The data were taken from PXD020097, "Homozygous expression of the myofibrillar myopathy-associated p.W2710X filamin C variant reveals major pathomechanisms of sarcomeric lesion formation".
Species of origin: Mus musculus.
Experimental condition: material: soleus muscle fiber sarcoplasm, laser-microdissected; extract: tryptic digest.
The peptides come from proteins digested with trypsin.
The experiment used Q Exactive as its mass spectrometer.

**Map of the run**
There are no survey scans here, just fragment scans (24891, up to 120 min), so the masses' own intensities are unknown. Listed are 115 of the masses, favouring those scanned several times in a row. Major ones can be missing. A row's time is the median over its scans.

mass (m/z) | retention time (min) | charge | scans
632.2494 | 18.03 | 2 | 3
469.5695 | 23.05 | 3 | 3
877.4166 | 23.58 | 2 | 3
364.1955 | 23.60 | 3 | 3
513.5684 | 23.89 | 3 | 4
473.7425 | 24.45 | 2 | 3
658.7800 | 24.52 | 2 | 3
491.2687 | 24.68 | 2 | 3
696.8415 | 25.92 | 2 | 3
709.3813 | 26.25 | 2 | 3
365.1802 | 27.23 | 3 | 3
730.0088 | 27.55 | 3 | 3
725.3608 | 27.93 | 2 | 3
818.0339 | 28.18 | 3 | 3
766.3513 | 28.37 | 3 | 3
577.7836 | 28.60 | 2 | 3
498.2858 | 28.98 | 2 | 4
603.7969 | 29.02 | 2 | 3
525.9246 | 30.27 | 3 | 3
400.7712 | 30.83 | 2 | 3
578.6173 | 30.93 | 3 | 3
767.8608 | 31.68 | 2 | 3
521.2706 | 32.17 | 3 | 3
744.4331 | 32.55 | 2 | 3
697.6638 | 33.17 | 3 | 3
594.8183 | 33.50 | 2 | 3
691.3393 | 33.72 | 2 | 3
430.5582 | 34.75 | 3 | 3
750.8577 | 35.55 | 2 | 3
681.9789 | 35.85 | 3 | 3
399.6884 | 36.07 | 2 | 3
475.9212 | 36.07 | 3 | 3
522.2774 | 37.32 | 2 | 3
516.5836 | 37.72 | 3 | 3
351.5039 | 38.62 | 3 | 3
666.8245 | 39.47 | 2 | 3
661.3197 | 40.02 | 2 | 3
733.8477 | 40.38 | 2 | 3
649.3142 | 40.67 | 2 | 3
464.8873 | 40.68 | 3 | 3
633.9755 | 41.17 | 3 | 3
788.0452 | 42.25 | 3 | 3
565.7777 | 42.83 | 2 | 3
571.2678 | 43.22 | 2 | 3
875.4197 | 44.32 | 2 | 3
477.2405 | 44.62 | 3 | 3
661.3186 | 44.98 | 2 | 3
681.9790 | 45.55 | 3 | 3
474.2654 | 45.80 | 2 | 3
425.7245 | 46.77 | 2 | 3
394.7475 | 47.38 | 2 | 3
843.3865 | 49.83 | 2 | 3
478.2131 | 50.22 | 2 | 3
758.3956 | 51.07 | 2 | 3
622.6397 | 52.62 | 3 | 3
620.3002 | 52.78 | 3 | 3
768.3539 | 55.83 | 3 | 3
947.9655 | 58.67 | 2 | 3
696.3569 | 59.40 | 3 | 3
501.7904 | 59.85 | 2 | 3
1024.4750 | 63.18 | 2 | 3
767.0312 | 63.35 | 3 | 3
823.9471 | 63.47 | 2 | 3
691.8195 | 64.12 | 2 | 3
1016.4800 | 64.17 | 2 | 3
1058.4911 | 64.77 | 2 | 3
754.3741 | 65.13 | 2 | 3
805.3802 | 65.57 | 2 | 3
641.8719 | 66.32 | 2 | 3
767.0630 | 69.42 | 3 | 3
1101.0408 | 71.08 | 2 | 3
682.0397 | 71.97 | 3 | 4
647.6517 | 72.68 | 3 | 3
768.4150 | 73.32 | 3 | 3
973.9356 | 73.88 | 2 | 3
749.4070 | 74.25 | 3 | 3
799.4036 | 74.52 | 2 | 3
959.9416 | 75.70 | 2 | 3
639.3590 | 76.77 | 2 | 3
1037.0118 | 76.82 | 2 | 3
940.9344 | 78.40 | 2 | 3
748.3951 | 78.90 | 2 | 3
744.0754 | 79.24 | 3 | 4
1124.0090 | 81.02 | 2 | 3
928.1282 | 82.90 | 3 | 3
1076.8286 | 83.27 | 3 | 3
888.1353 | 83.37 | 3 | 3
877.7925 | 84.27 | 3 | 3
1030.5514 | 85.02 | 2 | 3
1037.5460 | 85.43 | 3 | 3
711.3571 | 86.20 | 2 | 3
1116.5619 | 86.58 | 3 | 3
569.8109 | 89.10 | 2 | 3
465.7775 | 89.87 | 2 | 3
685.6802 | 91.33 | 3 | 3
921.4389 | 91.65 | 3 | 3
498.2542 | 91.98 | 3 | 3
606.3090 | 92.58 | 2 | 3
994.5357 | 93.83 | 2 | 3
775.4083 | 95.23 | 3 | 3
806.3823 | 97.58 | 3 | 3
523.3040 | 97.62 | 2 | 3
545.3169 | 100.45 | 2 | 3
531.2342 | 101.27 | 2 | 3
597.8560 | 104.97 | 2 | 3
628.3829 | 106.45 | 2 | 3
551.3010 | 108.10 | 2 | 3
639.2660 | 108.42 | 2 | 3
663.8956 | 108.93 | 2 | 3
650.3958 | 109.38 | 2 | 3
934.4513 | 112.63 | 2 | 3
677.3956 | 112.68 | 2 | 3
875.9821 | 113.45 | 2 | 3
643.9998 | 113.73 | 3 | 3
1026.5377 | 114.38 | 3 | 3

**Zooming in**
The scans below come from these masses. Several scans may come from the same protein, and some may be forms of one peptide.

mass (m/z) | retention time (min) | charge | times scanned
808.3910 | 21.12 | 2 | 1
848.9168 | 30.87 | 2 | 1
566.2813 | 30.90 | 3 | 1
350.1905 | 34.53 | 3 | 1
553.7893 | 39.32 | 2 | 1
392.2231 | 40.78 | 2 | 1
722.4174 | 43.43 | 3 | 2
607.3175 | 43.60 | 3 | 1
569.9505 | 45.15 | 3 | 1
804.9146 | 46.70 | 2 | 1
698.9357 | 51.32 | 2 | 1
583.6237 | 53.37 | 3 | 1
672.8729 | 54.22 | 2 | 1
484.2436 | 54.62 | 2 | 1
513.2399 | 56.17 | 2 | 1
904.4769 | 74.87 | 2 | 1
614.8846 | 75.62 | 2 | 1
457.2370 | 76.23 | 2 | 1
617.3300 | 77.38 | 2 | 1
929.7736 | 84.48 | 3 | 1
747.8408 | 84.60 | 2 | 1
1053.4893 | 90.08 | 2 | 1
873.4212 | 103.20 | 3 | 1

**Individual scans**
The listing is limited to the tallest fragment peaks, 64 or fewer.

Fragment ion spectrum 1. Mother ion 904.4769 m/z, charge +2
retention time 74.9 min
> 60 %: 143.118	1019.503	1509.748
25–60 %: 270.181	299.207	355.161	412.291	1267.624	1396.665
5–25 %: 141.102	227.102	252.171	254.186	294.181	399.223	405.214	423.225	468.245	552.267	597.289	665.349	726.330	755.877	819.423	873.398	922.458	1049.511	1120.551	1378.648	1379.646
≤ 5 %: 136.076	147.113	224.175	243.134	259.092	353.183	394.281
Suggested sequence: no confident match

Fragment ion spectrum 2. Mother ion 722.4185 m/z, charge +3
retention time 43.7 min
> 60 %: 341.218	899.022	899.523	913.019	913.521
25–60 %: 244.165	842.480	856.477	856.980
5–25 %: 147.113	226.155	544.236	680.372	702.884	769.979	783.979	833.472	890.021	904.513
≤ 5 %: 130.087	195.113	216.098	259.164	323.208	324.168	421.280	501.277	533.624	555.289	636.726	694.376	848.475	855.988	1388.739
Suggested sequence: EEERPKPSRPVVPPLIPPK
Probability correct: 0.90
Lower-ranked matches: nothing close
Labelled peaks:
  130.087 y1-NH3
  147.113 y1
  195.113 int(PP)
  226.155 y2-H2O
  244.165 y2
  323.208 y3-H2O
  341.218 y3
  421.280 int(PPLI)
  544.236 b4
  555.289 b9++
  694.376 b12-NH3++
  702.884 b12++
  856.477 b15++
  856.980 b15++ iso1
  904.513 b16-NH3++
  913.019 b16++
  913.521 b16++ iso1

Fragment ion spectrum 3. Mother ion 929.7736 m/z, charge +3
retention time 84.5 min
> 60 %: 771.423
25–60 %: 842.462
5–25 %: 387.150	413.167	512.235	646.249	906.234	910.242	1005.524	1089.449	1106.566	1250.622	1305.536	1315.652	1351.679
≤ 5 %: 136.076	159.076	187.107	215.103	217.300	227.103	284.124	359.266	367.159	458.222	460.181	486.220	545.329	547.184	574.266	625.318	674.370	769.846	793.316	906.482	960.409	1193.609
Suggested sequence: VDGDVC(cam)SLNEFSITGSTYAPEGEVLK
Probability correct: 0.99
Lower-ranked matches: nothing close
Labelled peaks:
  136.076 imm. Y
  159.076 int(TG)
  187.107 a2
  215.103 b2
  227.103 int(PE)
  284.124 int(PEG)
  359.266 y3
  387.150 b4
  413.167 int(PEGE)
  458.222 a5
  486.220 b5
  512.235 int(PEGEV)
  545.329 y5
  625.318 int(PEGEVL)
  646.249 b6
  674.370 y6
  771.423 y7
  842.462 y8
  960.409 b9
  1005.524 y9
  1089.449 b10
  1106.566 y10
  1193.609 y11
  1250.622 y12
  1305.536 b12-H2O
  1351.679 y13

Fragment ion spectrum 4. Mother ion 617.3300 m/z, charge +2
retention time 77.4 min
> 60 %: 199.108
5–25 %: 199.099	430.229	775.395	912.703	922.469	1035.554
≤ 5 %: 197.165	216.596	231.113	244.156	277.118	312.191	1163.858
Suggested sequence: TPLHMTALHGR
Probability correct: 0.60
Lower-ranked matches: none of these (0.40)
Labelled peaks:
  199.108 b2
  312.191 b3
  922.469 y8
  1035.554 y9

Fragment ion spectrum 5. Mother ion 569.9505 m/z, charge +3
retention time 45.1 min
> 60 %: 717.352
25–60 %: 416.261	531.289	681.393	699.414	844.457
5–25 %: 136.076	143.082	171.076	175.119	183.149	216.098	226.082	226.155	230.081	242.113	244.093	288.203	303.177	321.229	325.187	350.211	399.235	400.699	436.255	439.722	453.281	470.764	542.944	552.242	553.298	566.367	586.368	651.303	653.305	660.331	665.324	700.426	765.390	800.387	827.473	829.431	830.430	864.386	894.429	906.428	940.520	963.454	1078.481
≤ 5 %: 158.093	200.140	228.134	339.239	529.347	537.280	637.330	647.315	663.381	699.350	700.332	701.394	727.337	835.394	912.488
Suggested sequence: KPLNIDYM(ox)GEDQLR
Probability correct: 0.99
Lower-ranked matches: nothing close
Labelled peaks:
  136.076 imm. Y
  158.093 y1-NH3
  175.119 y1
  200.140 int(LN-CO)
  216.098 int(DQ-CO)
  226.155 b2
  228.134 int(LN)
  244.093 int(DQ)
  288.203 y2
  321.229 b3-H2O
  325.187 int(PLN)
  339.239 b3
  399.235 y3-NH3
  416.261 y3
  436.255 b4-NH3
  453.281 b4
  531.289 y4
  553.298 int(PLNID)
  566.367 b5
  660.331 y5
  663.381 b6-H2O
  681.393 b6
  700.332 y6-NH3
  717.352 y6
  800.387 y7-CH4SO
  844.457 b7
  864.386 y7
  963.454 y8-CH4SO
  1078.481 y9-CH4SO

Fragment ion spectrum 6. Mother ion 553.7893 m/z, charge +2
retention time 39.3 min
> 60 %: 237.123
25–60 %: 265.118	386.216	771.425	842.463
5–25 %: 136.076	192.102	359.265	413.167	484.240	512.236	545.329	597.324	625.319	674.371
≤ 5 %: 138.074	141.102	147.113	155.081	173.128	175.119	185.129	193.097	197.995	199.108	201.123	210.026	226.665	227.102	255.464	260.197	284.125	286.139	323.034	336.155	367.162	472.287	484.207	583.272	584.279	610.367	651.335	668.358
Against scan 3, the neutral mass is about 1680.73 Da lighter. The peaks in common include scan 3's y3, y5, y6, y7 and y8.
Suggested sequence: TYAPEGEVLK
Probability correct: 0.99
Lower-ranked matches: nothing close
Labelled peaks:
  136.076 imm. Y
  147.113 y1
  199.108 int(PE-CO)
  227.102 int(PE)
  237.123 a2
  260.197 y2
  265.118 b2
  284.125 int(PEG)
  286.139 int(GEV)
  336.155 b3
  359.265 y3
  386.216 y7++
  413.167 int(PEGE)
  512.236 int(PEGEV)
  545.329 y5
  625.319 int(PEGEVL)
  674.371 y6
  771.425 y7
  842.463 y8

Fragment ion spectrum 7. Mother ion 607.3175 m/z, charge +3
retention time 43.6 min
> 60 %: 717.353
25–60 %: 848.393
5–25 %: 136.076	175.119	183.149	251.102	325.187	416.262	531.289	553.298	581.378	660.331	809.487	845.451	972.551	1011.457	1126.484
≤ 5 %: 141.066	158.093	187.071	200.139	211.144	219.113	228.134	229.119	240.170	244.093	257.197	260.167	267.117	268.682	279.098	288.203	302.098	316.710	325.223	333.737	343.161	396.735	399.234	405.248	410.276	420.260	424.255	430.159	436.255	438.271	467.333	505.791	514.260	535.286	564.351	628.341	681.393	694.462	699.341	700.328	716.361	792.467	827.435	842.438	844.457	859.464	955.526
Compared with scan 5, this peptide measures about 112.10 Da heavier. Recurring here: scan 5's y1, y2, y3, y4, y5 and y6.
Suggested sequence: KKPLNIDYMGEDQLR
Probability correct: 0.99
Lower-ranked matches: nothing close
Labelled peaks:
  136.076 imm. Y
  158.093 y1-NH3
  175.119 y1
  183.149 int(PL-CO)
  187.071 int(GE)
  200.139 int(LN-CO)
  211.144 int(PL)
  228.134 int(LN)
  229.119 int(ID)
  240.170 b2-NH3
  244.093 int(DQ)
  251.102 int(DY-CO)
  257.197 b2
  279.098 int(DY)
  288.203 y2
  302.098 int(GED)
  325.187 int(PLN)
  343.161 int(NID)
  396.735 b7-NH3++
  399.234 y3-NH3
  405.248 b7++
  416.262 y3
  430.159 int(GEDQ)
  438.271 int(PLNI)
  467.333 b4
  514.260 y4-NH3
  531.289 y4
  553.298 int(PLNID)
  564.351 b5-NH3
  581.378 b5
  660.331 y5
  694.462 b6
  699.341 y6-H2O
  700.328 y6-NH3
  716.361 int(PLNIDY)
  717.353 y6
  792.467 b7-NH3
  809.487 b7
  848.393 y7
  955.526 b8-NH3
  972.551 b8
  1011.457 y8
  1126.484 y9

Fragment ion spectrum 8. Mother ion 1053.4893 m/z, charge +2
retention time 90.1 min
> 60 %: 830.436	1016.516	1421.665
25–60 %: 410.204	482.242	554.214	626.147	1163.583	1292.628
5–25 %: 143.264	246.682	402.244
Suggested sequence: EEAGGAGLEEFWGELEVQR
Probability correct: 0.90
Lower-ranked matches: nothing close
Labelled peaks:
  402.244 y3
  554.214 b7-H2O
  830.436 y7
  1016.516 y8
  1163.583 y9
  1292.628 y10
  1421.665 y11

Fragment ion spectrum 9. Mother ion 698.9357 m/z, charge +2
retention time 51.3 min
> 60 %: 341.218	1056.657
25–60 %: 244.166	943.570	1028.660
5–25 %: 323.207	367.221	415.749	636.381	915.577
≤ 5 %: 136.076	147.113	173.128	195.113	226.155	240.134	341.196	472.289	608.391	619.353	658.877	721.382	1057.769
Compared with scan 2, this peptide measures about 768.38 Da lighter. Recurring here: scan 2's y1, y2 and y3. Moved by the same mass, divided by the ion's charge: scan 2's b15++ to 472.289 (b9++ here).
Suggested sequence: PSRPVVPPLIPPK
Probability correct: 0.99
Lower-ranked matches: nothing close
Labelled peaks:
  147.113 y1
  195.113 int(PP)
  226.155 y2-H2O
  244.166 y2
  323.207 y3-H2O
  341.196 b3
  341.218 y3
  367.221 b7++
  415.749 b8++
  472.289 b9++
  608.391 a6
  619.353 b6-NH3
  636.381 b6
  915.577 a9
  943.570 b9
  1028.660 a10
  1056.657 b10

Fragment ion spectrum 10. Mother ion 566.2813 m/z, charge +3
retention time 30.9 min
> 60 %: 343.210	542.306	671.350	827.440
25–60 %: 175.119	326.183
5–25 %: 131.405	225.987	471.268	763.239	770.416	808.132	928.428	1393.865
Suggested sequence: EGTPGGTAQAGVEAQPAR
Probability correct: 0.90
Lower-ranked matches: nothing close
Labelled peaks:
  175.119 y1
  326.183 y3-NH3
  343.210 y3
  471.268 y4
  542.306 y5
  671.350 y6
  770.416 y7
  827.440 y8

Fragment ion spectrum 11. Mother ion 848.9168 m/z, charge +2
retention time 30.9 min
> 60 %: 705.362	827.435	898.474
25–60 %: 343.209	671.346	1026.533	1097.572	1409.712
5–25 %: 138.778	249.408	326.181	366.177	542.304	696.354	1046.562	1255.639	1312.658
Same neutral mass as scan 10, at another charge and at about the same time. Shared peaks include scan 10's y3, y5, y6 and y8.
Suggested sequence: EGTPGGTAQAGVEAQPAR
Probability correct: 0.99
Lower-ranked matches: nothing close
Labelled peaks:
  326.181 y3-NH3
  343.209 y3
  542.304 y5
  671.346 y6
  696.354 y15-H2O++
  705.362 y15++
  827.435 y8
  898.474 y9
  1026.533 y10
  1097.572 y11
  1255.639 y13
  1312.658 y14
  1409.712 y15

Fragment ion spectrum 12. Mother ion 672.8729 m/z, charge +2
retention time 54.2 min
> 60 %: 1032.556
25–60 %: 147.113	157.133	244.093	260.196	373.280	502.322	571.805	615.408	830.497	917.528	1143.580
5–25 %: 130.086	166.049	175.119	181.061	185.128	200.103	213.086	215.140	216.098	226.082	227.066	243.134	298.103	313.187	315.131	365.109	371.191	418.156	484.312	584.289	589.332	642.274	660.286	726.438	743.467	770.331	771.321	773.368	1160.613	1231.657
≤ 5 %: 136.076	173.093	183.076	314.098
Suggested sequence: LAQDSSQIELLK
Probability correct: 0.99
Lower-ranked matches: nothing close
Labelled peaks:
  130.086 y1-NH3
  147.113 y1
  157.133 a2
  185.128 b2
  200.103 int(AQ)
  215.140 int(IE-CO)
  216.098 int(SQ)
  243.134 int(IE)
  244.093 int(QD)
  260.196 y2
  313.187 b3
  315.131 int(AQD)
  371.191 int(QIE)
  373.280 y3
  418.156 int(QDSS)
  484.312 y4-H2O
  502.322 y4
  571.805 y10-H2O++
  615.408 y5
  726.438 y6-NH3
  743.467 y6
  830.497 y7
  917.528 y8
  1032.556 y9
  1143.580 y10-NH3
  1160.613 y10
  1231.657 y11

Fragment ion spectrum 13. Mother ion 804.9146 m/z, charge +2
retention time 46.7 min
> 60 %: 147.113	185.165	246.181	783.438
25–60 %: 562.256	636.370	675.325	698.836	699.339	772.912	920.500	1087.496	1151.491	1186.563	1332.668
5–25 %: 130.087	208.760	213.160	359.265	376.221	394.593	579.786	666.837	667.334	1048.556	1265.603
Suggested sequence: VLSNM(ox)GAHFGGYLVK
Probability correct: 0.99
Lower-ranked matches: nothing close
Labelled peaks:
  130.087 y1-NH3
  147.113 y1
  185.165 a2
  213.160 b2
  246.181 y2
  359.265 y3
  376.221 int(YLV)
  636.370 y6
  666.837 y13-CH4SO++
  667.334 y13-CH4SO++ iso1
  698.836 y13++
  699.339 y13++ iso1
  772.912 precursor-CH4SO++
  783.438 y7
  920.500 y8
  1048.556 y10
  1087.496 b11
  1186.563 b12-CH4SO
  1332.668 y13-CH4SO

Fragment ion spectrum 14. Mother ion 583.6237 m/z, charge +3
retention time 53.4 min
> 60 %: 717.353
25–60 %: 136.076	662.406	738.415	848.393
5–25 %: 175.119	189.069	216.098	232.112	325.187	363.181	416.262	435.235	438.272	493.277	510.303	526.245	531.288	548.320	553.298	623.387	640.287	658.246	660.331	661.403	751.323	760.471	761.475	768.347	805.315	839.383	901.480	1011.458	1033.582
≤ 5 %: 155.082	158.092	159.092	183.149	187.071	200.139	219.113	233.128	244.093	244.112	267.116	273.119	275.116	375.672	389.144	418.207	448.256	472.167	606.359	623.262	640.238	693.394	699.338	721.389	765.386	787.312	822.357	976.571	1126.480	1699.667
Compared with scan 5, this peptide measures about 41.02 Da heavier. Recurring here: that scan's y1, y3, y4, y5 and y6.
Suggested sequence: (cam)-KPLNIDYMGEDQLR
Probability correct: 0.70
Lower-ranked matches: none of these (0.30)
Labelled peaks:
  136.076 imm. Y
  158.092 y1-NH3
  175.119 y1
  187.071 int(GE)
  189.069 int(MG)
  216.098 int(DQ-CO)
  244.093 int(DQ)
  325.187 int(PLN)
  416.262 y3
  438.272 int(PLNI)
  493.277 b4-NH3
  510.303 b4
  531.288 y4
  553.298 int(PLNID)
  606.359 b5-NH3
  623.387 b5
  660.331 y5
  699.338 y6-H2O
  717.353 y6
  721.389 b6-NH3
  738.415 b6
  848.393 y7
  901.480 b7
  1011.458 y8
  1126.480 y9

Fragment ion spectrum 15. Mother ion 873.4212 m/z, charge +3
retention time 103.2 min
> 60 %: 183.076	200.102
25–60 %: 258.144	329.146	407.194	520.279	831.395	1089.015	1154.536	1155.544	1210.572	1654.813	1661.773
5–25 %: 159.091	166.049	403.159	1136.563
Suggested sequence: AQELSEWIHQLESEK(fo)FDLMEK
Probability correct: 0.30
Lower-ranked matches: AQELSEWIHQLES(fo)EKFDLMEK (0.05); none of these (0.65)
The doubt is over which residue is modified.
Labelled peaks (best match):
  159.091 imm. W
  183.076 b2-NH3
  200.102 b2
  258.144 y2-H2O
  329.146 b3
  403.159 int(SEW)
  407.194 y3
  520.279 y4
  831.395 y13++
  1089.015 y17++
  1154.536 y9
  1155.544 y9 iso1
  1661.773 y13

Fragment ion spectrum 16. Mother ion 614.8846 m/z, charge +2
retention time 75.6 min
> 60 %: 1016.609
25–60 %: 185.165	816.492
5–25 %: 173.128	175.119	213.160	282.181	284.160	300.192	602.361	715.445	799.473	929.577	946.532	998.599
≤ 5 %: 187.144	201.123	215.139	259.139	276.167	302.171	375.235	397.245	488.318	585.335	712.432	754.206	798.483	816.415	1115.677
Suggested sequence: LVSLKVALETR
Probability correct: 0.99
Lower-ranked matches: nothing close
Labelled peaks:
  173.128 int(SL-CO)
  175.119 y1
  185.165 a2
  201.123 int(SL)
  213.160 b2
  259.139 y2-NH3
  276.167 y2
  282.181 b3-H2O
  300.192 b3
  798.483 y7-H2O
  799.473 y7-NH3
  816.492 y7
  929.577 y8
  998.599 y9-H2O
  1016.609 y9
  1115.677 y10

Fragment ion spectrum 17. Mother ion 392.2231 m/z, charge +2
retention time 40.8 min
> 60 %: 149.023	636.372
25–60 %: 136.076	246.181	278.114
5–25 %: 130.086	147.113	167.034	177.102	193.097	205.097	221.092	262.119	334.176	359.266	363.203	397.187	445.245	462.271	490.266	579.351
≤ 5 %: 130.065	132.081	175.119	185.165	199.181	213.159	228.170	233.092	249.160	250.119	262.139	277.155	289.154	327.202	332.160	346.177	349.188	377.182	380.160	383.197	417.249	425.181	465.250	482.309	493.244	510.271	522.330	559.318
Against scan 13, this peptide measures about 825.38 Da lighter. The peaks in common include that scan's y1, y2, y3 and y6. Shifted by that mass: that scan's b11 to 262.119 (b3 here).
Suggested sequence: FGGYLVK
Probability correct: 0.99
Lower-ranked matches: nothing close
Labelled peaks:
  130.086 y1-NH3
  136.076 imm. Y
  147.113 y1
  177.102 a2
  185.165 int(LV-CO)
  193.097 int(GY-CO)
  205.097 b2
  213.159 int(LV)
  221.092 int(GY)
  228.170 y2-H2O
  246.181 y2
  249.160 int(YL-CO)
  262.119 b3
  277.155 int(YL)
  278.114 int(GGY)
  334.176 int(GYL)
  359.266 y3
  397.187 a4
  425.181 b4
  522.330 y4
  579.351 y5
  636.372 y6

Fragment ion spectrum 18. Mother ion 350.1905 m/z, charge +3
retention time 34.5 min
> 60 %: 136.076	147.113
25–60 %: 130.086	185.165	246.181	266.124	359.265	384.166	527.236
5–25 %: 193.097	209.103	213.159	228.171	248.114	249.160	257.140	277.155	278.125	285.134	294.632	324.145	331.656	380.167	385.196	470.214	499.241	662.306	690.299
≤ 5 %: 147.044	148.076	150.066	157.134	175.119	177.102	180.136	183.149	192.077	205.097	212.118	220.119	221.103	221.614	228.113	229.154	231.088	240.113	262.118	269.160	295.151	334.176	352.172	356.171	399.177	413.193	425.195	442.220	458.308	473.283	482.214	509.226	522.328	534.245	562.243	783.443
Against scan 17, this peptide measures about 265.12 Da heavier. Recurring here: that scan's y1, y2, y3 and y4. Moved by the same mass: that scan's b2 to 470.214 (b5 here), b3 to 527.236 (b6 here), b4 to 690.299 (b7 here).
Suggested sequence: GAHFGGYLVK
Probability correct: 0.99
Lower-ranked matches: nothing close
Labelled peaks:
  130.086 y1-NH3
  136.076 imm. Y
  147.113 y1
  177.102 int(FG-CO)
  180.136 y3++
  185.165 int(LV-CO)
  205.097 int(FG)
  209.103 int(AH)
  213.159 int(LV)
  228.171 y2-H2O
  229.154 y2-NH3
  246.181 y2
  248.114 b3-H2O
  249.160 int(YL-CO)
  257.140 int(HF-CO)
  262.118 int(FGG)
  266.124 b3
  277.155 int(YL)
  285.134 int(HF)
  334.176 int(GYL)
  356.171 int(AHF)
  359.265 y3
  385.196 a4
  399.177 int(HFGG)
  413.193 b4
  442.220 a5
  470.214 b5
  499.241 a6
  509.226 b6-H2O
  522.328 y4
  527.236 b6
  662.306 a7
  690.299 b7
  783.443 y7

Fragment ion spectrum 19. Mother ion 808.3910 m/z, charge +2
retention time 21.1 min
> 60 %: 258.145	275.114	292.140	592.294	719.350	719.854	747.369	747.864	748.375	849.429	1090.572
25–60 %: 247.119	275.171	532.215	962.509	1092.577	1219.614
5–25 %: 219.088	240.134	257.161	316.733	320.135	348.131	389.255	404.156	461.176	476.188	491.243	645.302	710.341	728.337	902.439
Suggested sequence: no reliable match

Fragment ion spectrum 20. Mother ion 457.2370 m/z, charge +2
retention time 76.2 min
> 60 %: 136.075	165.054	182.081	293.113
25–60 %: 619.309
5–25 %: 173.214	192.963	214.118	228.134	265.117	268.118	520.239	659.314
Suggested sequence: YEINVLY
Probability correct: 0.98
Lower-ranked matches: nothing close
Labelled peaks:
  136.075 imm. Y
  182.081 y1
  214.118 int(NV)
  228.134 int(IN)
  265.117 a2
  293.113 b2
  520.239 b4
  619.309 b5

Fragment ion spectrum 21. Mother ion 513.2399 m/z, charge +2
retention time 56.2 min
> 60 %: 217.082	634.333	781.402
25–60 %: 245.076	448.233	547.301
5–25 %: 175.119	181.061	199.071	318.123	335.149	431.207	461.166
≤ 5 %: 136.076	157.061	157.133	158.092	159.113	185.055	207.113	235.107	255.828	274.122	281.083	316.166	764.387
Suggested sequence: DEFSVLC(cam)R
Probability correct: 0.99
Lower-ranked matches: nothing close
Labelled peaks:
  158.092 y1-NH3
  175.119 y1
  207.113 int(FS-CO)
  217.082 a2
  235.107 int(FS)
  245.076 b2
  274.122 int(LC(cam))
  318.123 y2-NH3
  335.149 y2
  431.207 y3-NH3
  448.233 y3
  461.166 b4-H2O
  547.301 y4
  634.333 y5
  781.402 y6

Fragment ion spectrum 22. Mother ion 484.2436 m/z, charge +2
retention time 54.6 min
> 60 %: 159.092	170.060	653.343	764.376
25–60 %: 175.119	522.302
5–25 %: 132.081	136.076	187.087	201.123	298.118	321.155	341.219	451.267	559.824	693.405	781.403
Suggested sequence: WQMALYR
Probability correct: 0.99
Lower-ranked matches: nothing close
Labelled peaks:
  136.076 imm. Y
  159.092 imm. W
  175.119 y1
  298.118 b2-NH3
  321.155 y2-NH3
  451.267 y3
  522.302 y4
  653.343 y5
  764.376 y6-NH3
  781.403 y6

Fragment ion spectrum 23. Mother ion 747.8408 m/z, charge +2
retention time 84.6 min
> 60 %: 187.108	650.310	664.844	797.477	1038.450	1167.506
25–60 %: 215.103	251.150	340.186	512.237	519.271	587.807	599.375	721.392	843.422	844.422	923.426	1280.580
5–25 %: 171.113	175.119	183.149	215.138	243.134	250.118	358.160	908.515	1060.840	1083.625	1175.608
Suggested sequence: DVIEDC(cam)LMALC(cam)R
Probability correct: 0.99
Lower-ranked matches: nothing close
Labelled peaks:
  175.119 y1
  187.108 a2
  215.103 b2
  215.138 int(IE-CO)
  243.134 int(IE)
  358.160 int(IED)
  519.271 y4
  650.310 y5
  923.426 y7
  1038.450 y8
  1167.506 y9
  1280.580 y10

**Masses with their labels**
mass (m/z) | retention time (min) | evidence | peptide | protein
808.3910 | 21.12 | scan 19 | unknown | -
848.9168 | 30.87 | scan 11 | EGTPGGTAQAGVEAQPAR | Ryr1
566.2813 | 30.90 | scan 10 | EGTPGGTAQAGVEAQPAR | Ryr1
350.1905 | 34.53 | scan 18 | GAHFGGYLVK | Tnnt1
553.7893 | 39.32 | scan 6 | TYAPEGEVLK | Atp2a1
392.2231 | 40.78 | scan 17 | FGGYLVK | Tnnt1
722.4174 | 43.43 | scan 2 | EEERPKPSRPVVPPLIPPK | Tnnt1
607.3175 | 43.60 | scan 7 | KKPLNIDYMGEDQLR | Tnnt1
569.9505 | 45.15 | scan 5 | KPLNIDYM(ox)GEDQLR | Tnnt1
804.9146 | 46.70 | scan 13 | VLSNM(ox)GAHFGGYLVK | Tnnt1
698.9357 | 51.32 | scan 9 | PSRPVVPPLIPPK | Tnnt1
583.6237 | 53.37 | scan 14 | (cam)-KPLNIDYMGEDQLR (uncertain) | Tnnt1, if the peptide is right
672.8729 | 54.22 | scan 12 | LAQDSSQIELLK | Ryr1
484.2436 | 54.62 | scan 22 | WQMALYR | Ryr1
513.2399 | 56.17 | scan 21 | DEFSVLC(cam)R | Ryr1
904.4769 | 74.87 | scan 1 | unknown | -
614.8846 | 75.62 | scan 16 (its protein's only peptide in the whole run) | LVSLKVALETR | Anapc2 (rests on one peptide)
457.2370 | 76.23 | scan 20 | YEINVLY | Tnnt1
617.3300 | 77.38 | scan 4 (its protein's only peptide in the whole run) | TPLHMTALHGR (uncertain) | Ankrd28, if the peptide is right (rests on one peptide)
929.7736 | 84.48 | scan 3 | VDGDVC(cam)SLNEFSITGSTYAPEGEVLK | Atp2a1
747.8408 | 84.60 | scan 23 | DVIEDC(cam)LMALC(cam)R | Ryr1
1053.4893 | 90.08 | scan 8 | EEAGGAGLEEFWGELEVQR | Ryr1
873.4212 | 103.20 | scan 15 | AQELSEWIHQLESEK(fo)FDLMEK (only a guess) | Tnnt1, if the peptide is right

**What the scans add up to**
- Scans 2, 5, 7, 9, 13, 17, 18 and 20: 8 peptides of Troponin T, slow skeletal muscle (Tnnt1, O88346). These scans cover residues 36-54, 153-167, 190-204 and 233-239 of its 262 residues. Scans 14 and 15 may belong here too.
- Scans 3 and 6: 2 peptides of Sarcoplasmic/endoplasmic reticulum calcium ATPase 1 (Atp2a1, Q8R429). These scans cover residues 372-397 of its 994 residues.
- Scans 8, 10, 11, 12, 21, 22 and 23: 6 peptides of Ryanodine receptor 1 (Ryr1, E9PZQ0). These scans cover residues 1356-1373, 2602-2613, 3397-3404, 3572-3578, 4006-4017 and 4528-4546 of its 5035 residues.